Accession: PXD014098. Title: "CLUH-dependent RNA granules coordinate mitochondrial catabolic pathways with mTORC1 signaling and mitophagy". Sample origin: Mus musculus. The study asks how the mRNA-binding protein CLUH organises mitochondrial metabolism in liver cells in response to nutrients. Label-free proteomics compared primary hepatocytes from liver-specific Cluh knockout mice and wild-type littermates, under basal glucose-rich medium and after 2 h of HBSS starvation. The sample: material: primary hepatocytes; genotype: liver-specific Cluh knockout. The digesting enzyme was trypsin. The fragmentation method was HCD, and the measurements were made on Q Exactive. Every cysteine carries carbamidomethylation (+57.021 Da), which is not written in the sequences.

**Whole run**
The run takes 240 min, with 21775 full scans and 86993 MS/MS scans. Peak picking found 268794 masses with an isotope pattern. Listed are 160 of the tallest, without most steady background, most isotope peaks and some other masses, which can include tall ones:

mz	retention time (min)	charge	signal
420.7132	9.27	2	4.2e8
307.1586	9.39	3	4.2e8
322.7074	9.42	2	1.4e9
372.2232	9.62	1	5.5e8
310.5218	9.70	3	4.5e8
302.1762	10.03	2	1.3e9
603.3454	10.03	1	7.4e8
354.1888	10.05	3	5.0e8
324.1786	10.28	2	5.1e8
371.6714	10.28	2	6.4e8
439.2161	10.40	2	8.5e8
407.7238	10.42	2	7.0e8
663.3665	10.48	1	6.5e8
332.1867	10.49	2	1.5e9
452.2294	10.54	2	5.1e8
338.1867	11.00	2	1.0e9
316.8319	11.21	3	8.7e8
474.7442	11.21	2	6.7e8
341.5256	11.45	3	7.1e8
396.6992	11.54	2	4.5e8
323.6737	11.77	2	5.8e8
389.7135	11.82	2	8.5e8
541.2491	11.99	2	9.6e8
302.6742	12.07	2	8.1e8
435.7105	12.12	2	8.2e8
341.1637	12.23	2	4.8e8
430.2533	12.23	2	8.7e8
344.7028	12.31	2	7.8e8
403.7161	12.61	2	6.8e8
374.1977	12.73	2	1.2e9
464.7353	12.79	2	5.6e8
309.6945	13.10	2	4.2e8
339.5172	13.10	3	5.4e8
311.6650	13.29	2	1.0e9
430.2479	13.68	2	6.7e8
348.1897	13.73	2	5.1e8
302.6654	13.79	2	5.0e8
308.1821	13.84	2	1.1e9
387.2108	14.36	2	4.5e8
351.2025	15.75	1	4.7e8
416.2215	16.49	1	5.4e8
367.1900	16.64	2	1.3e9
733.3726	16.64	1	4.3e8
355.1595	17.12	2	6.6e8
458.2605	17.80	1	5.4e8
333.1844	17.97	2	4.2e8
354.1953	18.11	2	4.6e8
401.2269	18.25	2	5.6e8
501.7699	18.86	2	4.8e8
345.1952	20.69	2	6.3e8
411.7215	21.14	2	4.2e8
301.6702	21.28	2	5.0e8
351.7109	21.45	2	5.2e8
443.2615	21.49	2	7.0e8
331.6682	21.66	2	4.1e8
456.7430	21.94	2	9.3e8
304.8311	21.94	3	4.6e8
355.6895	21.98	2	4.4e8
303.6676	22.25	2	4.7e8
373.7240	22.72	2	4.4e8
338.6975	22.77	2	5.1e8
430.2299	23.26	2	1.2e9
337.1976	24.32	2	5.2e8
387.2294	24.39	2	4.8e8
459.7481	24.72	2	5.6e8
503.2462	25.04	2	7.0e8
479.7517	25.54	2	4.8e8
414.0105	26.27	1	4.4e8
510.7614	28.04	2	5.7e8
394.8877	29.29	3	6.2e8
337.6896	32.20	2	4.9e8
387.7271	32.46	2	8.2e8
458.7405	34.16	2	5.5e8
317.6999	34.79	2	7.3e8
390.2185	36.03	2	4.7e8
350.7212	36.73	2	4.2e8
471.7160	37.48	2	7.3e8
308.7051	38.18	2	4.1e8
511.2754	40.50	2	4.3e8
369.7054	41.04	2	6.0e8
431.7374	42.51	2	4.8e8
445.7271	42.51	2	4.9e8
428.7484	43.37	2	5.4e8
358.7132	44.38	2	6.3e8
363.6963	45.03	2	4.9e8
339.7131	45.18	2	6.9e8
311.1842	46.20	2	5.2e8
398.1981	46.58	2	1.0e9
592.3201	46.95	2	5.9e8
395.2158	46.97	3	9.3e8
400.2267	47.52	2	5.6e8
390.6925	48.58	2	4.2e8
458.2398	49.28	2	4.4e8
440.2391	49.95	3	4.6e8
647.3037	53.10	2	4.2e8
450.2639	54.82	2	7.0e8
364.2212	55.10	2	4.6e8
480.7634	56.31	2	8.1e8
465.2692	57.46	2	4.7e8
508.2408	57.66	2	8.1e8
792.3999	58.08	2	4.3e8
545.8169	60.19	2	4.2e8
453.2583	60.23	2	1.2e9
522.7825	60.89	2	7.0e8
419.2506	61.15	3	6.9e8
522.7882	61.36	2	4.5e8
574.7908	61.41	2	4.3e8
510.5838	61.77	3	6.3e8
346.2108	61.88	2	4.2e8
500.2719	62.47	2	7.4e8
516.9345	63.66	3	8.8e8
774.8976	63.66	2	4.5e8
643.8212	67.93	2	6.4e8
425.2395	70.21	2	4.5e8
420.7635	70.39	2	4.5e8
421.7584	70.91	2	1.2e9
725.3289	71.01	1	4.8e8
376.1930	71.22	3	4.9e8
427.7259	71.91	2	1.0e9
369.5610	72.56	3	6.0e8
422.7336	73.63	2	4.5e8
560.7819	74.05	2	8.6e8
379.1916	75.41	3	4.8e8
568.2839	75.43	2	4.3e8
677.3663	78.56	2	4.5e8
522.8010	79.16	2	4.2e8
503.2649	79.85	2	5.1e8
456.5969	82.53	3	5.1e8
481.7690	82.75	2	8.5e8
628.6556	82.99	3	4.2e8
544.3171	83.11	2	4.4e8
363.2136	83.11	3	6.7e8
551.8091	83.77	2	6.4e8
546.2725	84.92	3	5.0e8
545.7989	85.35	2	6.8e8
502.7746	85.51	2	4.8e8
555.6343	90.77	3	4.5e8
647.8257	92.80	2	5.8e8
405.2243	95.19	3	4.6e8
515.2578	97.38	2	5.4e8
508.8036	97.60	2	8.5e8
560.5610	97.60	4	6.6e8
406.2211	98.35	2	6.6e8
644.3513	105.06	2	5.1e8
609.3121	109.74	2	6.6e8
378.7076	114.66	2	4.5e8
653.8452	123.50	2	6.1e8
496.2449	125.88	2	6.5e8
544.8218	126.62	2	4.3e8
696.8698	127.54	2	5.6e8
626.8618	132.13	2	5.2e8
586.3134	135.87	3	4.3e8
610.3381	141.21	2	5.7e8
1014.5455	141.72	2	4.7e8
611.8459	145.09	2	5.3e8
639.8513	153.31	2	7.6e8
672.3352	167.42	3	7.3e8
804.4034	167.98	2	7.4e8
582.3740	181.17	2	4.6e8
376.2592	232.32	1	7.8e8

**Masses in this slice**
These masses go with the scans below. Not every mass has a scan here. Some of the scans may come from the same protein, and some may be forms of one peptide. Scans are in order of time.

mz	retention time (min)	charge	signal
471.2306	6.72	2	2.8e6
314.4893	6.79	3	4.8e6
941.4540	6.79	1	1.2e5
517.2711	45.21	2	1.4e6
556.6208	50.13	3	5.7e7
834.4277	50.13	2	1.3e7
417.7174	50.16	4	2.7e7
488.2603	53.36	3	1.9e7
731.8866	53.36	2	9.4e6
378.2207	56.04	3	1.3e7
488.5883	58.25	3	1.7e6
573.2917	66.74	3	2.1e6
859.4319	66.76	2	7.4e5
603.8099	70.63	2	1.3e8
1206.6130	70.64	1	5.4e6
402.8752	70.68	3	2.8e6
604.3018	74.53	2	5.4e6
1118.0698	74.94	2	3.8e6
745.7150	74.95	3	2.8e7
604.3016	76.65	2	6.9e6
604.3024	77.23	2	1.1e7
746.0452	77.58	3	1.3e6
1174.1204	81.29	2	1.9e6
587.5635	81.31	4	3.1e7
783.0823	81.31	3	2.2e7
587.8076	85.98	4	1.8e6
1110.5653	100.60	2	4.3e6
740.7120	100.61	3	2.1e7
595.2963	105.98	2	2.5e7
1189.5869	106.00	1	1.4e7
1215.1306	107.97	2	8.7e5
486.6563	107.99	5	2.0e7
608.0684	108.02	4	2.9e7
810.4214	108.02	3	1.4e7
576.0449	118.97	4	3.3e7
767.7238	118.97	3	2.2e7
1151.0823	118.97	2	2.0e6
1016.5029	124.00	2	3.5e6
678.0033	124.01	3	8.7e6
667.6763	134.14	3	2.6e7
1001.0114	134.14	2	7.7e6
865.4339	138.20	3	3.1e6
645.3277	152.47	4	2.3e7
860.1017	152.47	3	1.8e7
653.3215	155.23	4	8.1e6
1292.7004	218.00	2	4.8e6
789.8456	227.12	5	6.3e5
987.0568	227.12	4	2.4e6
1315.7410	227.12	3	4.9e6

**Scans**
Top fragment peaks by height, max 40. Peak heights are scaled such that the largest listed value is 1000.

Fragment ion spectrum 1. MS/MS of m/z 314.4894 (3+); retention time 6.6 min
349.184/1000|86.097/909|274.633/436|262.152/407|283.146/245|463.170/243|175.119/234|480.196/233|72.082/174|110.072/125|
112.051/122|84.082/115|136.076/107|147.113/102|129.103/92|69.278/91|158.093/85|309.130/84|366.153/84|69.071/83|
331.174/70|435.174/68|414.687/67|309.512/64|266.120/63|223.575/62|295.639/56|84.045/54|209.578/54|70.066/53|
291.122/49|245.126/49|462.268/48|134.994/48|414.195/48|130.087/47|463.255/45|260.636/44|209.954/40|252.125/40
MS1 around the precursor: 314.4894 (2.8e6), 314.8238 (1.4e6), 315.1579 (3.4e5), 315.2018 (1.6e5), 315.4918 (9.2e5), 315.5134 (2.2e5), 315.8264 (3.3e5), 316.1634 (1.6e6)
Peak annotations:
ion	m/z
y1	175.119
y2	262.152
y3	349.184
y4	462.268
b3	309.130
b4	366.153
b5	480.196
y1-NH3	158.093
y2-NH3	245.126
y3-H2O	331.174
b3-H2O	291.122
b5-NH3	463.170
imm L/I	86.097
imm H	110.072
Possible sequences:
  GNHGNISSR (very strong)
From: 3-ketoacyl-CoA thiolase B, peroxisomal (Acaa1b, Q8VCH0)

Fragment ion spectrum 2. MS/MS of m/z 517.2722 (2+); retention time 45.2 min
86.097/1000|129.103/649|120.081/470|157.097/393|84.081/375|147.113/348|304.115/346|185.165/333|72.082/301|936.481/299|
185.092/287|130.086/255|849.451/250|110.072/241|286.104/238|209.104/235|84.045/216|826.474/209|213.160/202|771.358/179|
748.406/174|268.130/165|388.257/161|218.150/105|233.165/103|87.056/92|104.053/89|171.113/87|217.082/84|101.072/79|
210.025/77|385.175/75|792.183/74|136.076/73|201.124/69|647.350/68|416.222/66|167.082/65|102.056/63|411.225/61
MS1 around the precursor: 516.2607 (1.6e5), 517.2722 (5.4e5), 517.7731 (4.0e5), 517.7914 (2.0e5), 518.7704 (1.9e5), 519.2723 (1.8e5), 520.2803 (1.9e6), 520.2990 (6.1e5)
Peak annotations:
ion	m/z
y1	147.113
y2	218.150
y4	388.257
y6	647.350
y7	748.406
y8	849.451
y9	936.481
b2	185.092
y1-H2O	129.103
y1-NH3	130.086
y2-NH3	201.124
y8-H2O++	416.222
b2-H2O	167.082
b3-H2O	268.130
a2	157.097
GL internal	171.113
imm Q-NH3	84.045
imm K-NH3	84.081
imm L/I	86.097
imm Q	101.072
imm M	104.053
Possible sequences:
  PSTTMQGLAK (very strong)
From: 3-ketoacyl-CoA thiolase B, peroxisomal (Acaa1b, Q8VCH0) (or a close relative)

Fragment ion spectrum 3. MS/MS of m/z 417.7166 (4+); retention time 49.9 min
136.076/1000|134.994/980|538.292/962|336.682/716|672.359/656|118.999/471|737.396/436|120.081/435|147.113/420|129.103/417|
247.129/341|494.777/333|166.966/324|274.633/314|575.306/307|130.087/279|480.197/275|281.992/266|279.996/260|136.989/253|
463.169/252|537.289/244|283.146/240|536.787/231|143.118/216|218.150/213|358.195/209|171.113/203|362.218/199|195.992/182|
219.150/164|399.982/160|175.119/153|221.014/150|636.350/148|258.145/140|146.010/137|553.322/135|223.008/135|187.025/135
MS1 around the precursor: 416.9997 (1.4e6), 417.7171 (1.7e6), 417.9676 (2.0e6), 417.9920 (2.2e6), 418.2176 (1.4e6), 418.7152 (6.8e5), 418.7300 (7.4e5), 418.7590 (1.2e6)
Peak annotations:
ion	m/z
y1	147.113
y8++	494.777
y9++	538.292
b5	480.197
b11++	575.306
y1-H2O	129.103
y1-NH3	130.087
y2-H2O	258.145
b5-NH3	463.169
Possible sequences:
  GNHGNISSRLLENEK (strong)
From: 3-ketoacyl-CoA thiolase B, peroxisomal (Acaa1b, Q8VCH0)

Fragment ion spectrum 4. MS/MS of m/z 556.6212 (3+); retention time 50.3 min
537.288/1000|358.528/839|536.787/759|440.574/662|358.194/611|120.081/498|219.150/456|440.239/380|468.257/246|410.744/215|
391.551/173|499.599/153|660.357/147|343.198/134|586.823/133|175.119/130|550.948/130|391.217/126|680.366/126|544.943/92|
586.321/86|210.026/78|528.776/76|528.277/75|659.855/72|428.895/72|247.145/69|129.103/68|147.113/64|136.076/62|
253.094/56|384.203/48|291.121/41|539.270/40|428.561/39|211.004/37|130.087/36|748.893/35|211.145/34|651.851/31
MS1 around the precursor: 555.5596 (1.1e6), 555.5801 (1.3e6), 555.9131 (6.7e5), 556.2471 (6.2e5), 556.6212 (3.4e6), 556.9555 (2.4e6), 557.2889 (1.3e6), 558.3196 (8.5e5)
Peak annotations:
ion	m/z
y1	147.113
y11++	651.851
y12++	680.366
y13++	748.893
y13+++	499.599
y1-H2O	129.103
y1-NH3	130.087
y10-NH3++	586.321
b3-H2O	291.121
precursor-NH3+++	550.948
Possible sequences:
  GNHGNISSRLLENEK (strong)
From: 3-ketoacyl-CoA thiolase B, peroxisomal (Acaa1b, Q8VCH0)

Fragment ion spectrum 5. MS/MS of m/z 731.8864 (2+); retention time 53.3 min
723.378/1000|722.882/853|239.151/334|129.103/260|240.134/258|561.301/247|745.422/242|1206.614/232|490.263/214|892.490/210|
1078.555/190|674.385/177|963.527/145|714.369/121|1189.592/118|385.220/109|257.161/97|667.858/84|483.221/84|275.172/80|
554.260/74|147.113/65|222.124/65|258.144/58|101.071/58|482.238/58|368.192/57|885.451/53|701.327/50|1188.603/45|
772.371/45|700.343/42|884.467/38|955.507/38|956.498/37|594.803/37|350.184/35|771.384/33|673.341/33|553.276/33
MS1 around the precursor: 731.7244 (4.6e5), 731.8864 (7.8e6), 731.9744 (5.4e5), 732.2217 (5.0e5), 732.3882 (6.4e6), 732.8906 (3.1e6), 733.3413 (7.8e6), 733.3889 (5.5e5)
Peak annotations:
ion	m/z
y1	147.113
y2	275.172
y4	490.263
y5	561.301
y6	674.385
y7	745.422
y8	892.490
y9	963.527
y10	1078.555
y11	1206.614
y12++	667.858
b2	257.161
b3	385.220
b11	1188.603
b11++	594.803
y1-H2O	129.103
y2-NH3	258.144
y11-NH3	1189.592
b2-H2O	239.151
b2-NH3	240.134
b3-NH3	368.192
b4-H2O	482.238
b4-NH3	483.221
b5-H2O	553.276
b5-NH3	554.260
b6-H2O	700.343
b6-NH3	701.327
b7-H2O	771.384
b7-NH3	772.371
b8-H2O	884.467
b8-NH3	885.451
b9-H2O	955.507
a1	101.071
precursor-H2O++	722.882
precursor-NH3++	723.378
Possible sequences:
  QKQDAFALASQQK (very strong)
From: 3-ketoacyl-CoA thiolase B, peroxisomal (Acaa1b, Q8VCH0)

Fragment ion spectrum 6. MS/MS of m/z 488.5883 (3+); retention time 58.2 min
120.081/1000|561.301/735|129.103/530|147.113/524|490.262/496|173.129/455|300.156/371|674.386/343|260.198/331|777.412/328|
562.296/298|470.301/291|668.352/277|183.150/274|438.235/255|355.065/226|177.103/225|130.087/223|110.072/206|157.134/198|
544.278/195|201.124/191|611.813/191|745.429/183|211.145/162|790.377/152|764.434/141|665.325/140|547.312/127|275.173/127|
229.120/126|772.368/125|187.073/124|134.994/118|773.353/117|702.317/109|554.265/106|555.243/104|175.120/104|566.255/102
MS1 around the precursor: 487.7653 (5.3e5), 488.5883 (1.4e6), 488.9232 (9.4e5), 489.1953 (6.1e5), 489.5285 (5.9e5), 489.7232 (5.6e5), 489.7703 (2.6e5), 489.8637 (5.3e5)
Against scan 5, this peptide measures about 0.98 Da heavier. Shared peaks include that scan's y1, y2, y4, y5, y6 and y7. Shifted by that mass, divided by the ion's charge: that scan's y12++ to 668.352.
Peak annotations:
ion	m/z
y1	147.113
y2	275.173
y4	490.262
y5	561.301
y6	674.386
y7	745.429
y12++	668.352
b7	790.377
y1-H2O	129.103
y1-NH3	130.087
y5-NH3	544.278
y8-NH3++	438.235
b5-H2O	554.265
b5-NH3	555.243
b6-NH3	702.317
b7-H2O	772.368
b7-NH3	773.353
DA internal	187.073
imm F	120.081
Possible sequences:
  QKQ[Deamidated]DAFALASQQK (strong)
From: 3-ketoacyl-CoA thiolase B, peroxisomal (Acaa1b, Q8VCH0)

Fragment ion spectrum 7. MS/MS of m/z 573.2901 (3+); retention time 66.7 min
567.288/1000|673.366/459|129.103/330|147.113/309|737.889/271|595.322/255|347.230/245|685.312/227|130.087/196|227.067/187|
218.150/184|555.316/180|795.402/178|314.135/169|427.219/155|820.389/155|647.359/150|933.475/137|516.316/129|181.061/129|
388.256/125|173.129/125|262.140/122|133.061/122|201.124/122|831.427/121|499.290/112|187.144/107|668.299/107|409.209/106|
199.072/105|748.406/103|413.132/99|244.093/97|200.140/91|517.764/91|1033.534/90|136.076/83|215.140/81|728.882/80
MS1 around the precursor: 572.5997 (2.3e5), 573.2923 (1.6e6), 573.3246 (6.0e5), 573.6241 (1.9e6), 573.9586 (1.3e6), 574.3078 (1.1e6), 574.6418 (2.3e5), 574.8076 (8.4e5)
Against scan 2, this peptide measures about 684.32 Da heavier. The peaks in common include scan 2's y1, y2, y4, y6 and y7.
Peak annotations:
ion	m/z
y1	147.113
y2	218.150
y4	388.256
y5	516.316
y6	647.359
y7	748.406
y10	1033.534
y11++	595.322
y13++	673.366
y14++	737.889
y15++	795.402
b2	244.093
y1-H2O	129.103
y1-NH3	130.087
y2-H2O	200.140
y2-NH3	201.124
y5-NH3	499.290
y14-H2O++	728.882
b2-NH3	227.067
b4-NH3	413.132
b6-NH3	668.299
b13-H2O++	685.312
precursor-H2O+++	567.288
Possible sequences:
  QDEGVRPSTTMQGLAK (very strong)
From: 3-ketoacyl-CoA thiolase B, peroxisomal (Acaa1b, Q8VCH0) (or a close relative)

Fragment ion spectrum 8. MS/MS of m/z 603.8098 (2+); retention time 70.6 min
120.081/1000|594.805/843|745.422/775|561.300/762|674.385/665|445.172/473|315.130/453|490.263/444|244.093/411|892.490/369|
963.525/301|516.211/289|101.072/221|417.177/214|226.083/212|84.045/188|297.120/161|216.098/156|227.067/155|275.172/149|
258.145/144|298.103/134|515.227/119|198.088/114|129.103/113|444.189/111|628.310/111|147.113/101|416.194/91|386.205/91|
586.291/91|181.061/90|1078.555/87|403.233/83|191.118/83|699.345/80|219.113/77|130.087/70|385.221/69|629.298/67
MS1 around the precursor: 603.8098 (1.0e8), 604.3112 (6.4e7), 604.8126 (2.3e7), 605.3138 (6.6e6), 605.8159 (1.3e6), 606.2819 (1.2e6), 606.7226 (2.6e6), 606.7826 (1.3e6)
Relative to scan 5, this peptide measures about 256.15 Da lighter. Shared peaks include that scan's y2, y4, y5, y6, y7, y8, y9 and y10.
Peak annotations:
ion	m/z
y1	147.113
y2	275.172
y3	403.233
y4	490.263
y5	561.300
y6	674.385
y7	745.422
y8	892.490
y9	963.525
y10	1078.555
b2	244.093
b3	315.130
y1-H2O	129.103
y1-NH3	130.087
y2-NH3	258.145
y3-H2O	385.221
y3-NH3	386.205
b2-H2O	226.083
b2-NH3	227.067
b3-H2O	297.120
b3-NH3	298.103
b4-H2O	444.189
b4-NH3	445.172
b5-H2O	515.227
b5-NH3	516.211
b6-H2O	628.310
b6-NH3	629.298
b7-H2O	699.345
a1	101.072
a2	216.098
precursor-H2O++	594.805
AF-CO internal	191.118
AF internal	219.113
imm Q-NH3	84.045
imm F	120.081
Possible sequences:
  QDAFALASQQK (very strong)
From: 3-ketoacyl-CoA thiolase B, peroxisomal (Acaa1b, Q8VCH0)

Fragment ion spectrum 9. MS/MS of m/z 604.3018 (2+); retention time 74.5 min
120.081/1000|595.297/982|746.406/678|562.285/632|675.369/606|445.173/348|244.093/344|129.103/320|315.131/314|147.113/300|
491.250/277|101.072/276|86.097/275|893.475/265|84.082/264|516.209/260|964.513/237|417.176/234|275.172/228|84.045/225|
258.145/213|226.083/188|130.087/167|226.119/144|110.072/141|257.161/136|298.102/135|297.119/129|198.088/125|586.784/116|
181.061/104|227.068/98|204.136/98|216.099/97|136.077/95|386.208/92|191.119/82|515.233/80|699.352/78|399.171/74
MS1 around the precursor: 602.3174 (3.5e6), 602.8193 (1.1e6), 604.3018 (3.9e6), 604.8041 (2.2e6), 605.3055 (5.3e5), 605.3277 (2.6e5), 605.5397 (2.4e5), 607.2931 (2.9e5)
Compared with scan 8, this peptide measures about 0.98 Da heavier. Recurring here: that scan's b2, b3, y1 and y2. Moved by the same mass: that scan's y4 to 491.250, y5 to 562.285, y6 to 675.369, y7 to 746.406, y8 to 893.475.
Peak annotations:
ion	m/z
y1	147.113
y2	275.172
y4	491.250
y5	562.285
y6	675.369
y7	746.406
y8	893.475
y9	964.513
b2	244.093
b3	315.131
y1-H2O	129.103
y1-NH3	130.087
y2-H2O	257.161
y2-NH3	258.145
y3-H2O	386.208
b2-H2O	226.083
b2-NH3	227.068
b3-H2O	297.119
b3-NH3	298.102
b4-NH3	445.173
b5-NH3	516.209
b7-H2O	699.352
a1	101.072
a2	216.099
precursor-H2O++	595.297
imm Q-NH3	84.045
imm K-NH3	84.082
imm L/I	86.097
imm F	120.081
Possible sequences:
  QDAFALASQ[Deamidated]QK (strong)
From: 3-ketoacyl-CoA thiolase B, peroxisomal (Acaa1b, Q8VCH0)

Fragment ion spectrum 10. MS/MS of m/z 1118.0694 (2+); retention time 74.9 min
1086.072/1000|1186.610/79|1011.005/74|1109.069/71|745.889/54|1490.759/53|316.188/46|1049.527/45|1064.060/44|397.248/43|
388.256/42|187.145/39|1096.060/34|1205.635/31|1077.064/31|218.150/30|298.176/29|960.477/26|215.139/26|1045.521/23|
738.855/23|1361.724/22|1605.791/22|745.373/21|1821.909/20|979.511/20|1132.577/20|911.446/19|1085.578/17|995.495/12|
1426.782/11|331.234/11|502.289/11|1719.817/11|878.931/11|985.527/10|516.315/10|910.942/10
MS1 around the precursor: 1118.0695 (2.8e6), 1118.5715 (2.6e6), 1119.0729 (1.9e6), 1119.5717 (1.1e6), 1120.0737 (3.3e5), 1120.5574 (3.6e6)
Relative to scan 7, the neutral mass is about 517.28 Da heavier. Recurring here: that scan's y2, y4 and y5.
Peak annotations:
ion	m/z
y2	218.150
y3	331.234
y4	388.256
y5	516.315
y10	1049.527
y11	1205.635
y13	1361.724
y14	1490.759
y14++	745.889
y15	1605.791
y17++	910.942
y18++	960.477
y19++	1011.005
b2	215.139
b3	316.188
b5	502.289
b7	745.373
b11	1186.610
b16	1719.817
y10-CH4SO	985.527
b3-H2O	298.176
b4-H2O	397.248
a2	187.145
precursor-CH4SO++	1086.072
precursor-H2O++	1109.069
y17++ isotope	911.446
Possible sequences:
  TITVSQDEGVRPSTTM[Oxidation]QGLAK (very strong)
From: 3-ketoacyl-CoA thiolase B, peroxisomal (Acaa1b, Q8VCH0) (or a close relative)

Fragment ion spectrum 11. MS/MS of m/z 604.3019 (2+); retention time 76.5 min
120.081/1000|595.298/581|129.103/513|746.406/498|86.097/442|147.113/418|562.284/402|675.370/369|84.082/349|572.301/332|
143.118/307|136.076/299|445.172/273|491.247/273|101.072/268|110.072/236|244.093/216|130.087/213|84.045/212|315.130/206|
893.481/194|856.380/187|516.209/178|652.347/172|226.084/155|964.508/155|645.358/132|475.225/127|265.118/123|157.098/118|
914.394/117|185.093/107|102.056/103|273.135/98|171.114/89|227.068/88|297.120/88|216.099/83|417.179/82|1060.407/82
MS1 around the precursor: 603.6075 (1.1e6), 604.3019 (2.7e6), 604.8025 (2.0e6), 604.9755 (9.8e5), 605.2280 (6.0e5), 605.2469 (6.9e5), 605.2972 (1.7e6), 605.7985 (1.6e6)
Same precursor as scan 9, but 2 min later. A modification may sit on another residue here, which would move the fragments between the two sites. Shared peaks include that scan's b3, y1, y4, y5, y6, y7, y8 and y9.
Peak annotations:
ion	m/z
y1	147.113
y4	491.247
y5	562.284
y6	675.370
y7	746.406
y8	893.481
y9	964.508
b2	244.093
b3	315.130
y1-H2O	129.103
y1-NH3	130.087
y5-NH3++	273.135
b2-H2O	226.084
b2-NH3	227.068
b3-H2O	297.120
b4-NH3	445.172
b5-NH3	516.209
a1	101.072
a2	216.099
precursor-H2O++	595.298
imm Q-NH3	84.045
imm K-NH3	84.082
imm L/I	86.097
imm F	120.081
Possible sequences:
  QDAFALASQQ[Deamidated]K (moderate)
  QDAFALASQ[Deamidated]QK (very weak)
From: 3-ketoacyl-CoA thiolase B, peroxisomal (Acaa1b, Q8VCH0)

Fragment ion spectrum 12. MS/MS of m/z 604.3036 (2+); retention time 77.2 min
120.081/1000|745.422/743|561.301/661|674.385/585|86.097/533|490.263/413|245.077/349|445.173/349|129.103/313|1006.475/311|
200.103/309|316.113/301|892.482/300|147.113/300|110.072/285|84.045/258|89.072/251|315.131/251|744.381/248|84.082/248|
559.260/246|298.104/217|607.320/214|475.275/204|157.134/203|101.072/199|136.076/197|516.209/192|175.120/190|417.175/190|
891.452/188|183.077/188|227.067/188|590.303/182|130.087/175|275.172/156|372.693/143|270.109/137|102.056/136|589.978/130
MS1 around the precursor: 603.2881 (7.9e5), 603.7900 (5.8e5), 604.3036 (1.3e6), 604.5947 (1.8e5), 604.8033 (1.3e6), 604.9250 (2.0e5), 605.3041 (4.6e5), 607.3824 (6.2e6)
Compared with scan 8, the neutral mass is about 0.99 Da heavier. The peaks in common include scan 8's y1, y2, y4, y5, y6 and y7. Shifted by that mass: that scan's b2 to 245.077, b3 to 316.113.
Peak annotations:
ion	m/z
y1	147.113
y2	275.172
y4	490.263
y5	561.301
y6	674.385
y7	745.422
b2	245.077
b3	316.113
y1-H2O	129.103
y1-NH3	130.087
b2-H2O	227.067
b3-H2O	298.104
b4-H2O	445.173
b5-H2O	516.209
a1	102.056
imm Q-NH3	84.045
imm K-NH3	84.082
imm L/I	86.097
imm Q	101.072
imm F	120.081
Possible sequences:
  Q[Deamidated]DAFALASQQK (very strong)
From: 3-ketoacyl-CoA thiolase B, peroxisomal (Acaa1b, Q8VCH0)

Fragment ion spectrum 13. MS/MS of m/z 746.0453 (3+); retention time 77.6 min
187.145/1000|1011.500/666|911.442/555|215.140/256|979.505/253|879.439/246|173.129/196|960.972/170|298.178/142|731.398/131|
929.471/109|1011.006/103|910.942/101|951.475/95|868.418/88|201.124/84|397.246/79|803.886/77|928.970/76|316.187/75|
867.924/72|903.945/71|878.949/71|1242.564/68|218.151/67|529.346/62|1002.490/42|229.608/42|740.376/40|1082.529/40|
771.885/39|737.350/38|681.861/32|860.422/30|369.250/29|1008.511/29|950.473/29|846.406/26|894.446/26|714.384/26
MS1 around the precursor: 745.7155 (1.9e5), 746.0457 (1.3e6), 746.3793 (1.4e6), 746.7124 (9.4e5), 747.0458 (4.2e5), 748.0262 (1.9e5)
Compared with scan 10, the neutral mass is about 0.99 Da heavier. Recurring here: that scan's b2, b3 and y2. Shifted by that mass, divided by the ion's charge: that scan's y17++ to 911.442, y18++ to 960.972, y19++ to 1011.500.
Peak annotations:
ion	m/z
y2	218.151
y13++	681.861
y15++	803.886
y16++	867.924
y17++	911.442
y18++	960.972
y19++	1011.500
b2	215.140
b3	316.187
b16++	860.422
y2-NH3	201.124
y17-CH4SO++	879.439
y18-CH4SO++	928.970
y19-CH4SO++	979.505
y19-H2O++	1002.490
b3-H2O	298.178
b4-H2O	397.246
a2	187.145
precursor-NH3+++	740.376
y18-CH4SO++ isotope	929.471
Possible sequences:
  TITVSQDEGVRPSTTM[Oxidation]Q[Deamidated]GLAK (moderate)
From: 3-ketoacyl-CoA thiolase B, peroxisomal (Acaa1b, Q8VCH0) (or a close relative), if the peptide is right

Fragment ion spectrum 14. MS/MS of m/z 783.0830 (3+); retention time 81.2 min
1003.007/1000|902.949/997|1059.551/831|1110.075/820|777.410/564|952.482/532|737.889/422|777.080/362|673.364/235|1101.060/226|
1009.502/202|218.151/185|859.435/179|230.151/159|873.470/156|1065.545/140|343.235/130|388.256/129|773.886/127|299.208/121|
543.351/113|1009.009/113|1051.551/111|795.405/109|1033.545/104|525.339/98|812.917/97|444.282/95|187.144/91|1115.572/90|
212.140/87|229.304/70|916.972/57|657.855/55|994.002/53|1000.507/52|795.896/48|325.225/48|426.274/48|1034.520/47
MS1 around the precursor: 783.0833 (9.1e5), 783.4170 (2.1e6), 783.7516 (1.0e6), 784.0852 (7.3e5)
Relative to scan 7, this peptide measures about 629.38 Da heavier. Recurring here: that scan's y2, y4, y10, y13++, y14++ and y15++. Moved by the same mass: scan 7's b2 to 873.470 (b8 here).
Peak annotations:
ion	m/z
y2	218.151
y4	388.256
y10	1033.545
y13++	673.364
y14++	737.889
y15++	795.405
y16++	859.435
y17++	902.949
y18++	952.482
y19++	1003.007
y21++	1110.075
b2	230.151
b3	343.235
b4	444.282
b5	543.351
b8	873.470
b12++	657.855
b19++	1009.009
b20++	1065.545
b21++	1101.060
y19-H2O++	994.002
b2-H2O	212.140
b3-H2O	325.225
b4-H2O	426.274
b5-H2O	525.339
precursor-H2O+++	777.080
precursor-NH3+++	777.410
Possible sequences:
  KTITVSQDEGVRPSTTMQGLAK (very strong)
From: 3-ketoacyl-CoA thiolase B, peroxisomal (Acaa1b, Q8VCH0) (or a close relative)

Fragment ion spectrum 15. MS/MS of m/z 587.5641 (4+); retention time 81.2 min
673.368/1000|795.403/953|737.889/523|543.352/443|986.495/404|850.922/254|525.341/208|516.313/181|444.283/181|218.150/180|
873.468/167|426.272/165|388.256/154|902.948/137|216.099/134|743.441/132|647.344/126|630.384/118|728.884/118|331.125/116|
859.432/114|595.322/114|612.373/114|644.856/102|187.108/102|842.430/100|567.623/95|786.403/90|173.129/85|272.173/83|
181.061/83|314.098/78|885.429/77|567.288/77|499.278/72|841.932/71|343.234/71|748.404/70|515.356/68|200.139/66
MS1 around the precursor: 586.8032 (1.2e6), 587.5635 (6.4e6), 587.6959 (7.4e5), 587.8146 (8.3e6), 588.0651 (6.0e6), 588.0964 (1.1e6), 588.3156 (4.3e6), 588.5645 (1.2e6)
The same neutral mass as scan 14, at another charge and at about the same time. The peaks in common include that scan's b8, y2, y4, y13++, y14++, y15++, y16++ and y17++.
Peak annotations:
ion	m/z
y2	218.150
y4	388.256
y5	516.313
y7	748.404
y11++	595.322
y12++	644.856
y13++	673.368
y14++	737.889
y15++	795.403
y16++	859.432
y17++	902.948
b3	343.234
b4	444.283
b5	543.352
b6	630.384
b8	873.468
y2-H2O	200.139
y14-H2O++	728.884
y15-H2O++	786.403
y16-NH3++	850.922
b4-H2O	426.272
b5-H2O	525.341
b6-H2O	612.373
b16-H2O++	841.932
b16-NH3++	842.430
a5	515.356
VS internal	187.108
SQ internal	216.099
SQD internal	331.125
Possible sequences:
  KTITVSQDEGVRPSTTMQGLAK (very strong)
From: 3-ketoacyl-CoA thiolase B, peroxisomal (Acaa1b, Q8VCH0) (or a close relative)

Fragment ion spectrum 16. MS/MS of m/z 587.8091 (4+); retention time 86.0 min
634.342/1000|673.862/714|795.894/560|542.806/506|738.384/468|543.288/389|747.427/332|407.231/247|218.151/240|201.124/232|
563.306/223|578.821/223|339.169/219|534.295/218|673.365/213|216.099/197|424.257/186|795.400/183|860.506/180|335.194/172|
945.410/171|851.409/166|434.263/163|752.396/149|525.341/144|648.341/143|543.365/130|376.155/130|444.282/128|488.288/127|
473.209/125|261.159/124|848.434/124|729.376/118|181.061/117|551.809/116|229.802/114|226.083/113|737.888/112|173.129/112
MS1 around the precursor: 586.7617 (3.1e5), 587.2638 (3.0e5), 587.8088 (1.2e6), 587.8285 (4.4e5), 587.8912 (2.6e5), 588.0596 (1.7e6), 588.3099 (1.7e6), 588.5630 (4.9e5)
Relative to scan 15, this peptide measures about 0.98 Da heavier. The peaks in common include that scan's b4 and y2. Moved by the same mass, divided by the ion's charge: that scan's y13++ to 673.862, y14++ to 738.384, y15++ to 795.894.
Peak annotations:
ion	m/z
y2	218.151
y6	648.341
y13++	673.862
y14++	738.384
y15++	795.894
b4	444.282
y2-NH3	201.124
y14-H2O++	729.376
y16-NH3++	851.409
b5-H2O	525.341
Possible sequences:
  KTITVSQDEGVRPSTTMQ[Deamidated]GLAK (moderate)
From: 3-ketoacyl-CoA thiolase B, peroxisomal (Acaa1b, Q8VCH0) (or a close relative), if the peptide is right

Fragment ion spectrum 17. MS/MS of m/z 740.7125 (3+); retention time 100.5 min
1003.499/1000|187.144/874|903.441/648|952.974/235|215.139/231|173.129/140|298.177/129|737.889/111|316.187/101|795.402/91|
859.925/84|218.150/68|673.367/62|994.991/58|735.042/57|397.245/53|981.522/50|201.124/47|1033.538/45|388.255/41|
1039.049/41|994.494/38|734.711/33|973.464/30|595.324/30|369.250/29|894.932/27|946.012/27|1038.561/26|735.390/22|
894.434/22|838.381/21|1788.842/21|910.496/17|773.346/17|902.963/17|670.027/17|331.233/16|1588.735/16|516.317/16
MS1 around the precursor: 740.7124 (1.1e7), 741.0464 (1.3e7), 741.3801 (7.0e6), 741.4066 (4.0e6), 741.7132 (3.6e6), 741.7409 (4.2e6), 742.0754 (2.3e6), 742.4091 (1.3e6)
Against scan 10, the neutral mass is about 15.01 Da lighter. Recurring here: that scan's b2, b3, y2, y3, y4 and y5. Moved by the same mass, divided by the ion's charge: scan 10's y17++ to 903.441, y18++ to 952.974, y19++ to 1003.499.
Peak annotations:
ion	m/z
y2	218.150
y3	331.233
y4	388.255
y5	516.317
y10	1033.538
y11++	595.324
y13++	673.367
y14++	737.889
y15++	795.402
y16++	859.925
y17++	903.441
y18++	952.974
y19++	1003.499
b2	215.139
b3	316.187
y2-NH3	201.124
y17-NH3	1788.842
y17-H2O++	894.434
y17-NH3++	894.932
y19-H2O++	994.494
y19-NH3++	994.991
b3-H2O	298.177
b4-H2O	397.245
a2	187.144
precursor-H2O+++	734.711
precursor-NH3+++	735.042
Possible sequences:
  TITVSQ[Deamidated]DEGVRPSTTMQGLAK (very strong)
From: 3-ketoacyl-CoA thiolase B, peroxisomal (Acaa1b, Q8VCH0) (or a close relative)

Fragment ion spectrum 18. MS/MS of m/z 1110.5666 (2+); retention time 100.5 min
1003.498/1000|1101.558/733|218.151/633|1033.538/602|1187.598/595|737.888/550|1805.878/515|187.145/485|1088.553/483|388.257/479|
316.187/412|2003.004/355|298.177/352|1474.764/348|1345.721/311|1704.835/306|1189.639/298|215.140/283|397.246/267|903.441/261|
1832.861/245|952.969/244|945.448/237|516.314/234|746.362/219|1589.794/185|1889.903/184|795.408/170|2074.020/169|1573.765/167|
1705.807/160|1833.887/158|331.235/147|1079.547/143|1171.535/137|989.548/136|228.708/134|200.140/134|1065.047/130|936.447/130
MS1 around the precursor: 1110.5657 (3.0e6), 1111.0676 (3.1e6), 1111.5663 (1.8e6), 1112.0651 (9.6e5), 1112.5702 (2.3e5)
The same neutral mass as scan 17, in a different charge state and at about the same time. The peaks in common include scan 17's y4, y5, y10, y14++, y15++, y17++, y18++ and y19++.
Peak annotations:
ion	m/z
y2	218.151
y3	331.235
y4	388.257
y5	516.314
y10	1033.538
y11	1189.639
y13	1345.721
y14	1474.764
y14++	737.888
y15	1589.794
y15++	795.408
y17	1805.878
y17++	903.441
y18++	952.969
y19++	1003.498
b2	215.140
b3	316.187
b7	746.362
b11	1187.598
b15	1573.765
b16	1704.835
b17	1832.861
b18	1889.903
b18++	945.448
b19	2003.004
b20	2074.020
y2-H2O	200.140
b3-H2O	298.177
b4-H2O	397.246
b18-H2O++	936.447
a2	187.145
precursor-H2O++	1101.558
Possible sequences:
  TITVSQ[Deamidated]DEGVRPSTTMQGLAK (very strong)
From: 3-ketoacyl-CoA thiolase B, peroxisomal (Acaa1b, Q8VCH0) (or a close relative)

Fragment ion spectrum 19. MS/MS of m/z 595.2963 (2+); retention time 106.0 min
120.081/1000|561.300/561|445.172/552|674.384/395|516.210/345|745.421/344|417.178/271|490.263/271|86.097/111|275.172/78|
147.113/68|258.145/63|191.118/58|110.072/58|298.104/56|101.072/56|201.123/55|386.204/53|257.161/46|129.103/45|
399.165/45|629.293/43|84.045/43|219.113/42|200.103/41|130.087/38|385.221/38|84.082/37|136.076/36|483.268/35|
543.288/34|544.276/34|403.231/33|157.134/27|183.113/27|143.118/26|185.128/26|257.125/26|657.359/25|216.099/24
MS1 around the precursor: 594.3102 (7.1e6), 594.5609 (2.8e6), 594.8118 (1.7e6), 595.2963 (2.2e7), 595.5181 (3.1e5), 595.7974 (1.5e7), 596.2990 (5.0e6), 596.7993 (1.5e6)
Against scan 8, this peptide measures about 17.03 Da lighter. Shared peaks include scan 8's y1, y2, y3, y4, y5, y6 and y7. Shifted by that mass: that scan's b3 to 298.104.
Peak annotations:
ion	m/z
y1	147.113
y2	275.172
y3	403.231
y4	490.263
y5	561.300
y6	674.384
y7	745.421
b3	298.104
b4	445.172
b5	516.210
b6	629.293
y1-H2O	129.103
y1-NH3	130.087
y2-H2O	257.161
y2-NH3	258.145
y3-H2O	385.221
y3-NH3	386.204
y5-H2O	543.288
y5-NH3	544.276
y6-NH3	657.359
a1	84.045
a4	417.178
AL-CO internal	157.134
AL internal	185.128
AF-CO internal	191.118
SQ internal	216.099
AF internal	219.113
QQ internal	257.125
imm K-NH3	84.082
imm L/I	86.097
imm Q	101.072
imm F	120.081
Possible sequences:
  [Gln->pyro-Glu]-QDAFALASQQK (very strong)
From: 3-ketoacyl-CoA thiolase B, peroxisomal (Acaa1b, Q8VCH0)

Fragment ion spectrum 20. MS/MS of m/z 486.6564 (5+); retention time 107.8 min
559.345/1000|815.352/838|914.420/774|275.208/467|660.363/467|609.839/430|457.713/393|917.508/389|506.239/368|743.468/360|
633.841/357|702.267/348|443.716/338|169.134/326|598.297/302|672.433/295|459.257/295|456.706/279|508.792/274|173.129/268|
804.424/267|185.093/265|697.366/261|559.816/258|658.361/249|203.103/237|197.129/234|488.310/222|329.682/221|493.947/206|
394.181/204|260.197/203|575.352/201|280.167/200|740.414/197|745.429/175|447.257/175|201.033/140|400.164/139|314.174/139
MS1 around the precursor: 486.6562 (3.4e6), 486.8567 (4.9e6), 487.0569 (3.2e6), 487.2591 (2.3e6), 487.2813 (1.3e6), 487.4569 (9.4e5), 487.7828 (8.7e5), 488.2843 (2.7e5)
Peak annotations:
ion	m/z
y2	275.208
y4	447.257
y5	575.352
y7	804.424
y8	917.508
y8++	459.257
y9++	508.792
y11++	609.839
y12++	660.363
b6	702.267
b7	815.352
b8	914.420
b8++	457.713
b9++	506.239
VP-CO internal	169.134
TT-H2O internal	185.093
VP internal	197.129
TT internal	203.103
AEI internal	314.174
Possible sequences:
  GCFHAEIVPVTTTVLNDKGDKK (very strong)
From: 3-ketoacyl-CoA thiolase B, peroxisomal (Acaa1b, Q8VCH0)

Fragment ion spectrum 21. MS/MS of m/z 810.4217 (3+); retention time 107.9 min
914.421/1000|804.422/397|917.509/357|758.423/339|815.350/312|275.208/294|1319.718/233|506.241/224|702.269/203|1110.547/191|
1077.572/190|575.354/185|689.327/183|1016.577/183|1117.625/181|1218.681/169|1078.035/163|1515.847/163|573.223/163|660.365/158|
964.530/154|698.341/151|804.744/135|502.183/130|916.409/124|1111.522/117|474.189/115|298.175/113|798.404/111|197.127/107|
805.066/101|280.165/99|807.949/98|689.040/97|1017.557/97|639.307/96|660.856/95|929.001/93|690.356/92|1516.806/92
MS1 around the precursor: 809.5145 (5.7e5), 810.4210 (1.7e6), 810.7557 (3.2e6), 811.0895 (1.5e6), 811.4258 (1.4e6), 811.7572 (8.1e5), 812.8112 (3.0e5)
The same neutral mass as scan 20, in a different charge state and at about the same time. Shared peaks include that scan's b7, b8, b9++, y2, y5, y7, y8 and y12++.
Peak annotations:
ion	m/z
y2	275.208
y5	575.354
y7	804.422
y8	917.509
y9	1016.577
y10	1117.625
y11	1218.681
y12	1319.718
y12++	660.365
y14	1515.847
y14++	758.423
y15++	807.949
y18++	964.530
b4	502.183
b5	573.223
b6	702.269
b7	815.350
b8	914.421
b9++	506.241
b10	1110.547
b20++	1078.035
b13-H2O++	698.341
a4	474.189
precursor-NH3+++	804.744
VP internal	197.127
PVT-H2O internal	280.165
PVT internal	298.175
Possible sequences:
  GCFHAEIVPVTTTVLNDKGDKK (very strong)
From: 3-ketoacyl-CoA thiolase B, peroxisomal (Acaa1b, Q8VCH0)

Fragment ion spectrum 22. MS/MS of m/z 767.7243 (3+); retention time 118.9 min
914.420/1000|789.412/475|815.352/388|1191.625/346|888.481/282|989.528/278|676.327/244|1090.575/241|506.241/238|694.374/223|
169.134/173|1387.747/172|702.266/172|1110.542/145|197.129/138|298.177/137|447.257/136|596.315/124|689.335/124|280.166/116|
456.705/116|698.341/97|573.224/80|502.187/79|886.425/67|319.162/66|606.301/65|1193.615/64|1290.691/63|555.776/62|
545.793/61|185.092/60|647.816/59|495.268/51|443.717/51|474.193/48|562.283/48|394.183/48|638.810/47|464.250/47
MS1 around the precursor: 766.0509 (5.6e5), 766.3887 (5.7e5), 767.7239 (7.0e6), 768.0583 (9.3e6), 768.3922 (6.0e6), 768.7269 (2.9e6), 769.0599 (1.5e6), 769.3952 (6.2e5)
Compared with scan 21, the neutral mass is about 128.09 Da lighter. Shared peaks include scan 21's b4, b5, b6, b7, b8, b9++ and b10. Moved by the same mass: that scan's y5 to 447.257 (y4 here), y7 to 676.327 (y6 here), y8 to 789.412 (y7 here), y9 to 888.481 (y8 here), y10 to 989.528 (y9 here).
Peak annotations:
ion	m/z
y3	319.162
y4	447.257
y5	562.283
y6	676.327
y7	789.412
y8	888.481
y9	989.528
y9++	495.268
y10	1090.575
y10++	545.793
y11	1191.625
y11++	596.315
y12	1290.691
y13	1387.747
y13++	694.374
b4	502.187
b5	573.224
b6	702.266
b7	815.352
b8	914.420
b9++	506.241
b10	1110.542
b10++	555.776
b11++	606.301
b12-H2O++	647.816
b13-H2O++	698.341
a4	474.193
a8	886.425
VP-CO internal	169.134
VP internal	197.129
PVT-H2O internal	280.166
PVT internal	298.177
Possible sequences:
  GCFHAEIVPVTTTVLNDKGDK (very strong)
From: 3-ketoacyl-CoA thiolase B, peroxisomal (Acaa1b, Q8VCH0)

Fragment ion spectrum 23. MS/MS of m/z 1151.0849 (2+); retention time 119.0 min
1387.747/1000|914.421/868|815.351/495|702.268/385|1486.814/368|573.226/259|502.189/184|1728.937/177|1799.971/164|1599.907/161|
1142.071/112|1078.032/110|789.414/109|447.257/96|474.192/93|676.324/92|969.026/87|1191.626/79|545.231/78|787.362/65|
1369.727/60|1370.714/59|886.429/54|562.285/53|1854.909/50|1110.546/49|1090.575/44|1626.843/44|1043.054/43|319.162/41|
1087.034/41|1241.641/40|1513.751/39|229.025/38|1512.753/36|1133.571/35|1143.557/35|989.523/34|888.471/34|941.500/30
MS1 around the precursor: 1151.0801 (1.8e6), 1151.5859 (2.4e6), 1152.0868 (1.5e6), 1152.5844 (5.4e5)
Same neutral mass as scan 22, in a different charge state and at about the same time. The peaks in common include scan 22's y5, y6, y7, y8, y9, y10, y11 and y13.
Peak annotations:
ion	m/z
y3	319.162
y4	447.257
y5	562.285
y6	676.324
y7	789.414
y8	888.471
y9	989.523
y10	1090.575
y11	1191.626
y13	1387.747
y14	1486.814
y15	1599.907
y16	1728.937
y17	1799.971
y18++	969.026
b4	502.189
b5	573.226
b6	702.268
b7	815.351
b8	914.421
b10	1110.546
b14	1512.753
b17	1854.909
b20++	1078.032
y13-H2O	1369.727
y13-NH3	1370.714
a4	474.192
a5	545.231
a7	787.362
a8	886.429
precursor-H2O++	1142.071
b14 isotope	1513.751
Possible sequences:
  GCFHAEIVPVTTTVLNDKGDK (very strong)
From: 3-ketoacyl-CoA thiolase B, peroxisomal (Acaa1b, Q8VCH0)

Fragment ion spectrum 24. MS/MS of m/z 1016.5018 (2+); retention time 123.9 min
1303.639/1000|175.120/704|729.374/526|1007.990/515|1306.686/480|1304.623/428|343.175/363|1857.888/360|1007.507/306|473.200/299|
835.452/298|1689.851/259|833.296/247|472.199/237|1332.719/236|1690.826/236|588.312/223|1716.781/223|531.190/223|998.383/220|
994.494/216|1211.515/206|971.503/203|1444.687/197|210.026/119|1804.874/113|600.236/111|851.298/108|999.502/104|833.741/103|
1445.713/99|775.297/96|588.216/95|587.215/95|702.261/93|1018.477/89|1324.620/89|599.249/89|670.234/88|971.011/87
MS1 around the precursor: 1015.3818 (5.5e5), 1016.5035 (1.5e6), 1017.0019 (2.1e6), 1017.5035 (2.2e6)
Peak annotations:
ion	m/z
y1	175.120
y5	588.312
y12	1303.639
y15	1689.851
y16	1804.874
b3	343.175
b6	729.374
b13	1444.687
b17	1857.888
precursor-H2O++	1007.507
precursor-NH3++	1007.990
Possible sequences:
  ARDCLIPMGITSENVAER (strong)
From: 3-ketoacyl-CoA thiolase B, peroxisomal (Acaa1b, Q8VCH0)

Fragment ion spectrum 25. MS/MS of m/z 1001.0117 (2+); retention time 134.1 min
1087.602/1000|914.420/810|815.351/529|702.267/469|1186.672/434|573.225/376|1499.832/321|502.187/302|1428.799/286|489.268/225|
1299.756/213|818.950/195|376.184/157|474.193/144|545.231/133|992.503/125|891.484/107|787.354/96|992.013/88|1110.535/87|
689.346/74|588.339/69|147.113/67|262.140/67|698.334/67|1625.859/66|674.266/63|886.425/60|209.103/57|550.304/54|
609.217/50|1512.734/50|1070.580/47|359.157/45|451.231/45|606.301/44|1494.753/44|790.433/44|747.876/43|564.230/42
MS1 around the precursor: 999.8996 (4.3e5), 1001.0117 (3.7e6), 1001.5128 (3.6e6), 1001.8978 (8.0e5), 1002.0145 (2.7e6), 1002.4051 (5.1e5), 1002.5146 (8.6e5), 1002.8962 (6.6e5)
Against scan 22, this peptide measures about 300.14 Da lighter. Recurring here: scan 22's b4, b5, b6, b7, b8, b10 and b11++. Moved by the same mass: that scan's y4 to 147.113 (y1 here), y5 to 262.140 (y2 here), y6 to 376.184 (y3 here), y7 to 489.268 (y4 here), y8 to 588.339 (y5 here).
Peak annotations:
ion	m/z
y1	147.113
y2	262.140
y3	376.184
y4	489.268
y5	588.339
y7	790.433
y8	891.484
y10	1087.602
y11	1186.672
y12	1299.756
y13	1428.799
y14	1499.832
y15++	818.950
b4	502.187
b5	573.225
b6	702.267
b7	815.351
b8	914.420
b10	1110.535
b11++	606.301
y3-NH3	359.157
y10-NH3	1070.580
b14-H2O	1494.753
b14-H2O++	747.876
a4	474.193
a5	545.231
a7	787.354
a8	886.425
precursor-H2O++	992.013
precursor-NH3++	992.503
HA internal	209.103
HAEI internal	451.231
Possible sequences:
  GCFHAEIVPVTTTVLNDK (very strong)
From: 3-ketoacyl-CoA thiolase B, peroxisomal (Acaa1b, Q8VCH0)

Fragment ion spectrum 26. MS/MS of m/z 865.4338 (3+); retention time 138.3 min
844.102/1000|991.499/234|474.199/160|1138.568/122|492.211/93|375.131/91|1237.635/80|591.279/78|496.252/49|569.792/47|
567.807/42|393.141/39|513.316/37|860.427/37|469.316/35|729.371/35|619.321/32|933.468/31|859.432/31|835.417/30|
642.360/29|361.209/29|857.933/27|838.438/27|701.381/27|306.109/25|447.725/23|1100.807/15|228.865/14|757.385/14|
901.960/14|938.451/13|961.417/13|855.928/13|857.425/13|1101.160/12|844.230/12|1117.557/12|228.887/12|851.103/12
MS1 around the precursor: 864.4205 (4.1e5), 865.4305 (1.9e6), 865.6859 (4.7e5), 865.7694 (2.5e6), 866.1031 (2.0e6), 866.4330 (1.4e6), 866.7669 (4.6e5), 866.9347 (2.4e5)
Peak annotations:
ion	m/z
y6++	361.209
y10++	567.807
y17++	933.468
b6	729.371
b20++	1117.557
a6	701.381
precursor-CH4SO+++	844.102
precursor-H2O+++	859.432
Possible sequences:
  ARDCLIPM[Oxidation]GITSENVAERFGVSR (weak)
From: 3-ketoacyl-CoA thiolase B, peroxisomal (Acaa1b, Q8VCH0), if the peptide is right

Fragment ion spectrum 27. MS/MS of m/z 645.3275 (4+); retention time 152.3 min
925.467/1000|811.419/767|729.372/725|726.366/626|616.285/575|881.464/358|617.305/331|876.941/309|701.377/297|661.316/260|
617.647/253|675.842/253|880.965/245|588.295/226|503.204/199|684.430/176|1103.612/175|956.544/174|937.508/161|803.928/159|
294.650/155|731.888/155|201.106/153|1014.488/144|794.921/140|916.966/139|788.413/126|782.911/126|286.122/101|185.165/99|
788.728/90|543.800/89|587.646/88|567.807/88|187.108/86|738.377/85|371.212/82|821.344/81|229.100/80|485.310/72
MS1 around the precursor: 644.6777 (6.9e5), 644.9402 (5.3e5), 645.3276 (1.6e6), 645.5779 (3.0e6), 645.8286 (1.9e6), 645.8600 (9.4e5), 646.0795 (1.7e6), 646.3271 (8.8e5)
Peak annotations:
ion	m/z
y10++	567.807
y12++	675.842
y13++	726.366
y14++	782.911
y15++	811.419
y16++	876.941
y17++	925.467
b4	503.204
b5	616.285
b6	729.372
b9	1014.488
a5	588.295
a6	701.377
VS internal	187.108
PM-CO internal	201.106
PM internal	229.100
PMG internal	286.122
Possible sequences:
  ARDCLIPMGITSENVAERFGVSR (strong)
From: 3-ketoacyl-CoA thiolase B, peroxisomal (Acaa1b, Q8VCH0)

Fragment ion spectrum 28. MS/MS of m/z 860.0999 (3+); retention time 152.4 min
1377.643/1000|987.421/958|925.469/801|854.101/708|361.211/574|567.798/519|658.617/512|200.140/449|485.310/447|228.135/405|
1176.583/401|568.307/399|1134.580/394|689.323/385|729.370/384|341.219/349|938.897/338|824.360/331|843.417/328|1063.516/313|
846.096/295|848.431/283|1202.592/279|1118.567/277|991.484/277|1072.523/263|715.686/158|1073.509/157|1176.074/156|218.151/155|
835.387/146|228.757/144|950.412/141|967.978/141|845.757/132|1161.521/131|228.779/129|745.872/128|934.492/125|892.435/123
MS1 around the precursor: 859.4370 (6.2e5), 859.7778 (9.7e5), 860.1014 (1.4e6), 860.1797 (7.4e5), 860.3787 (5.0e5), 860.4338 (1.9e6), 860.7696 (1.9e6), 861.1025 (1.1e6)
The same neutral mass as scan 27, at another charge and at about the same time. Shared peaks include scan 27's b6, y10++ and y17++.
Peak annotations:
ion	m/z
y6++	361.211
y10	1134.580
y10++	567.798
y17++	925.469
y20++	1118.567
y21++	1176.074
b6	729.370
b22++	1202.592
b19-NH3++	1072.523
precursor-H2O+++	854.101
y21++ isotope	1176.583
Possible sequences:
  ARDCLIPMGITSENVAERFGVSR (strong)
From: 3-ketoacyl-CoA thiolase B, peroxisomal (Acaa1b, Q8VCH0)

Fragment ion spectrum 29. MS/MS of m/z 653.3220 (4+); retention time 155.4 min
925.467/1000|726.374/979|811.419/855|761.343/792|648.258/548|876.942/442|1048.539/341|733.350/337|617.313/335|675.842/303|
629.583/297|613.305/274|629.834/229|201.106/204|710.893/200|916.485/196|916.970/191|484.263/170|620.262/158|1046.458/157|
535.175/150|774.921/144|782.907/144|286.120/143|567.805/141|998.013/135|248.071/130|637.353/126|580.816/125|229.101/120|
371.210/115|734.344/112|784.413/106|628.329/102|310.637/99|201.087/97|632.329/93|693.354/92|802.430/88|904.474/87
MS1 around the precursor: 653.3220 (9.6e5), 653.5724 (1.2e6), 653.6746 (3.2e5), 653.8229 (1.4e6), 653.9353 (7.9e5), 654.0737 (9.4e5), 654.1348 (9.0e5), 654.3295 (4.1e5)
Peak annotations: none made
Possible sequences: none found

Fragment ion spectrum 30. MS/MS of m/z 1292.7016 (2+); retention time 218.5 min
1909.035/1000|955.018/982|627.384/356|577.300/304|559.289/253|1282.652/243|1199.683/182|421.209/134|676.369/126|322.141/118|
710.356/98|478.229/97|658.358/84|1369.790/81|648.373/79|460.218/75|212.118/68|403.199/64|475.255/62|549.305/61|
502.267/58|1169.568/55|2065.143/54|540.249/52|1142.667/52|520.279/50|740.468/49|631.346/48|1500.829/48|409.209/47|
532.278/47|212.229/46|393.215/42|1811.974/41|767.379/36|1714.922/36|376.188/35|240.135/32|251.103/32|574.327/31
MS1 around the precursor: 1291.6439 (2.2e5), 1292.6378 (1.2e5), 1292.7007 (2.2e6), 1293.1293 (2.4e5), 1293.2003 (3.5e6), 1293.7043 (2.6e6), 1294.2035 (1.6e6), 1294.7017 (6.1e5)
Peak annotations:
ion	m/z
y6	627.384
y7	740.468
y11	1142.667
y12	1199.683
y14	1369.790
y15	1500.829
y17	1714.922
y18	1811.974
y19	1909.035
y19++	955.018
b2	251.103
b3	322.141
b4	421.209
b5	520.279
b6	577.300
b7	676.369
y13-NH3++	648.373
b4-H2O	403.199
b5-H2O	502.267
b6-H2O	559.289
b7-H2O	658.358
a4	393.215
a6	549.305
PAA internal	240.135
VPPD internal	409.209
PPDVM internal	540.249
Possible sequences:
  SYAVVGVPPDVMGIGPAYAIPAALQK (very strong)
From: 3-ketoacyl-CoA thiolase B, peroxisomal (Acaa1b, Q8VCH0) (or a close relative)

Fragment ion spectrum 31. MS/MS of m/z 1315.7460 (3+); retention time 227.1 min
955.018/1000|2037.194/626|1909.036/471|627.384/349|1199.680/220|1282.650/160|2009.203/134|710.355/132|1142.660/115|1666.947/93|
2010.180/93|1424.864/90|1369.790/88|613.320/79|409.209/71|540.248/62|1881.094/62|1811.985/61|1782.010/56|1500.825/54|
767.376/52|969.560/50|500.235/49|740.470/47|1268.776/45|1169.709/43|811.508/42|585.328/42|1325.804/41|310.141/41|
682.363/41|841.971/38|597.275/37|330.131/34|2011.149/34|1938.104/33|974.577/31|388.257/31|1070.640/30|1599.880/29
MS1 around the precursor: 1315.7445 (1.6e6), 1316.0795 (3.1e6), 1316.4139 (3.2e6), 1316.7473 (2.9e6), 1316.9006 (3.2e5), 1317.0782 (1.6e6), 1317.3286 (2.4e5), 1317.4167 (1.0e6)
Against scan 30, this peptide measures about 1360.83 Da heavier. Shared peaks include scan 30's y7, y11, y12, y14, y15, y18, y19 and y19++. Moved by the same mass: scan 30's b4 to 1782.010 (b17 here), b5 to 1881.094 (b18 here), b6 to 1938.104 (b19 here), b7 to 2037.194 (b20 here).
Peak annotations:
ion	m/z
y3	388.257
y6	627.384
y7	740.470
y8	811.508
y9	974.577
y11	1142.660
y12	1199.680
y14	1369.790
y15	1500.825
y16	1599.880
y18	1811.985
y19	1909.036
y19++	955.018
y33++	1666.947
b3	330.131
b5	500.235
b6	613.320
b16++	841.971
b17	1782.010
b18	1881.094
b19	1938.104
b19++	969.560
b20	2037.194
a6	585.328
PPD internal	310.141
VPPD internal	409.209
PPDVM internal	540.248
PPDVMG internal	597.275
Possible sequences:
  AEELGLPILGVLRSYAVVGVPPDVMGIGPAYAIPAALQK (strong)
From: 3-ketoacyl-CoA thiolase B, peroxisomal (Acaa1b, Q8VCH0) (or a close relative)

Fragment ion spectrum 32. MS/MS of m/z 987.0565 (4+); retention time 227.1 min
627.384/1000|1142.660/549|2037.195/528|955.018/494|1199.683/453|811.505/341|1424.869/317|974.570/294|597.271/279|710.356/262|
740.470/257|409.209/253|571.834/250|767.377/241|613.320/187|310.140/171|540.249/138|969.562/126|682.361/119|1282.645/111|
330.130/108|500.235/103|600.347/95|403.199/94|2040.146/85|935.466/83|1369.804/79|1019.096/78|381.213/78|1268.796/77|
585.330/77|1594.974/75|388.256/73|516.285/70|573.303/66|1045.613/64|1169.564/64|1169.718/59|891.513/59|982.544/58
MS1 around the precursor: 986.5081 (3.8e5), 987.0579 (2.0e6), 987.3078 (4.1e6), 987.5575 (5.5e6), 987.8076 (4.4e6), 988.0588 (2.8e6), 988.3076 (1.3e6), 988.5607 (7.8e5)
Same neutral mass as scan 31, at another charge and at about the same time. Recurring here: scan 31's y3, y6, y7, y8, y9, y11, y12 and y19++.
Peak annotations:
ion	m/z
y3	388.256
y6	627.384
y7	740.470
y8	811.505
y9	974.570
y10	1045.613
y11	1142.660
y11++	571.834
y12	1199.683
y12++	600.347
y19++	955.018
b3	330.130
b5	500.235
b6	613.320
b17++	891.513
b19++	969.562
b20	2037.195
b20++	1019.096
a6	585.330
precursor-H2O++++	982.544
PPD internal	310.140
PAYA internal	403.199
VPPD internal	409.209
PAYAI internal	516.285
PPDVM internal	540.249
PPDVMG internal	597.271
Possible sequences:
  AEELGLPILGVLRSYAVVGVPPDVMGIGPAYAIPAALQK (strong)
From: 3-ketoacyl-CoA thiolase B, peroxisomal (Acaa1b, Q8VCH0) (or a close relative)

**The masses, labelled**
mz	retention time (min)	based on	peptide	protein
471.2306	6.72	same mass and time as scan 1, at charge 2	GNHGNISSR	Acaa1b
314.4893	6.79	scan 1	GNHGNISSR	Acaa1b
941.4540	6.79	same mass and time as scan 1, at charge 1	GNHGNISSR	Acaa1b
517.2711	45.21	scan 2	PSTTMQGLAK	Acaa1b (or a close relative)
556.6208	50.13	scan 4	GNHGNISSRLLENEK	Acaa1b
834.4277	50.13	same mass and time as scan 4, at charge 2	GNHGNISSRLLENEK	Acaa1b
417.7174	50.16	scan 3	GNHGNISSRLLENEK	Acaa1b
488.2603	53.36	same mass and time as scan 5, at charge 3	QKQDAFALASQQK	Acaa1b
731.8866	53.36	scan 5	QKQDAFALASQQK	Acaa1b
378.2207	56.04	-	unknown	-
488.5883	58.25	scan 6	QKQ[Deamidated]DAFALASQQK	Acaa1b
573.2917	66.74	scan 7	QDEGVRPSTTMQGLAK	Acaa1b (or a close relative)
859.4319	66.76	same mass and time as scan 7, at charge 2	QDEGVRPSTTMQGLAK	Acaa1b (or a close relative)
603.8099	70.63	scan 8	QDAFALASQQK	Acaa1b
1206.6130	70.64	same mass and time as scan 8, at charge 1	QDAFALASQQK	Acaa1b
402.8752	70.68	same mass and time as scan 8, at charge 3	QDAFALASQQK	Acaa1b
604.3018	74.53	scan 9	QDAFALASQ[Deamidated]QK	Acaa1b
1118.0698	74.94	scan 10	TITVSQDEGVRPSTTM[Oxidation]QGLAK	Acaa1b (or a close relative)
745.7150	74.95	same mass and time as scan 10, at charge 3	TITVSQDEGVRPSTTM[Oxidation]QGLAK	Acaa1b (or a close relative)
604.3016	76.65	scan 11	QDAFALASQQ[Deamidated]K (site uncertain)	Acaa1b
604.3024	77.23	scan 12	Q[Deamidated]DAFALASQQK	Acaa1b
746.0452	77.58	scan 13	TITVSQDEGVRPSTTM[Oxidation]Q[Deamidated]GLAK (uncertain)	Acaa1b (or a close relative), if the peptide is right
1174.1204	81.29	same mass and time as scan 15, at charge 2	KTITVSQDEGVRPSTTMQGLAK	Acaa1b (or a close relative)
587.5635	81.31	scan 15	KTITVSQDEGVRPSTTMQGLAK	Acaa1b (or a close relative)
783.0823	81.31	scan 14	KTITVSQDEGVRPSTTMQGLAK	Acaa1b (or a close relative)
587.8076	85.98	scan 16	KTITVSQDEGVRPSTTMQ[Deamidated]GLAK (uncertain)	Acaa1b (or a close relative), if the peptide is right
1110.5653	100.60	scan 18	TITVSQ[Deamidated]DEGVRPSTTMQGLAK	Acaa1b (or a close relative)
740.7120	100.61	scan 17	TITVSQ[Deamidated]DEGVRPSTTMQGLAK	Acaa1b (or a close relative)
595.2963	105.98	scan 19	[Gln->pyro-Glu]-QDAFALASQQK	Acaa1b
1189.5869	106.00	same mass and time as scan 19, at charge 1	[Gln->pyro-Glu]-QDAFALASQQK	Acaa1b
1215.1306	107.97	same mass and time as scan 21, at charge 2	GCFHAEIVPVTTTVLNDKGDKK	Acaa1b
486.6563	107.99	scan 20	GCFHAEIVPVTTTVLNDKGDKK	Acaa1b
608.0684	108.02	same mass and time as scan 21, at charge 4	GCFHAEIVPVTTTVLNDKGDKK	Acaa1b
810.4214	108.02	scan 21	GCFHAEIVPVTTTVLNDKGDKK	Acaa1b
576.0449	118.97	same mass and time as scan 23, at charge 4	GCFHAEIVPVTTTVLNDKGDK	Acaa1b
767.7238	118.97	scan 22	GCFHAEIVPVTTTVLNDKGDK	Acaa1b
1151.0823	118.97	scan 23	GCFHAEIVPVTTTVLNDKGDK	Acaa1b
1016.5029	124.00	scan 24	ARDCLIPMGITSENVAER	Acaa1b
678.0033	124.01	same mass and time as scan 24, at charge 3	ARDCLIPMGITSENVAER	Acaa1b
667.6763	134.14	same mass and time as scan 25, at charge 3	GCFHAEIVPVTTTVLNDK	Acaa1b
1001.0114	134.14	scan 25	GCFHAEIVPVTTTVLNDK	Acaa1b
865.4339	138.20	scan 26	ARDCLIPM[Oxidation]GITSENVAERFGVSR (uncertain)	Acaa1b, if the peptide is right
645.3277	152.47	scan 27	ARDCLIPMGITSENVAERFGVSR	Acaa1b
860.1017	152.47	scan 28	ARDCLIPMGITSENVAERFGVSR	Acaa1b
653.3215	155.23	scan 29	unknown	-
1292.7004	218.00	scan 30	SYAVVGVPPDVMGIGPAYAIPAALQK	Acaa1b (or a close relative)
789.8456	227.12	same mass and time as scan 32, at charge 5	AEELGLPILGVLRSYAVVGVPPDVMGIGPAYAIPAALQK	Acaa1b (or a close relative)
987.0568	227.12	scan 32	AEELGLPILGVLRSYAVVGVPPDVMGIGPAYAIPAALQK	Acaa1b (or a close relative)
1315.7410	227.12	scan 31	AEELGLPILGVLRSYAVVGVPPDVMGIGPAYAIPAALQK	Acaa1b (or a close relative)

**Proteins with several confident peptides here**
- Scans 1, 2, 3, 4, 5, 6, 7, 8, 9, 10, 11, 12, 14, 15, 17, 18, 19, 20, 21, 22, 23, 24, 25, 27, 28, 30, 31 and 32: 15 peptides of 3-ketoacyl-CoA thiolase B, peroxisomal (Acaa1b, Q8VCH0). These scans cover residues 159-209, 217-259 and 293-331 of its 424 residues. 6 of the peptides could also come from a close relative. Scans 13, 16 and 26 may belong here too.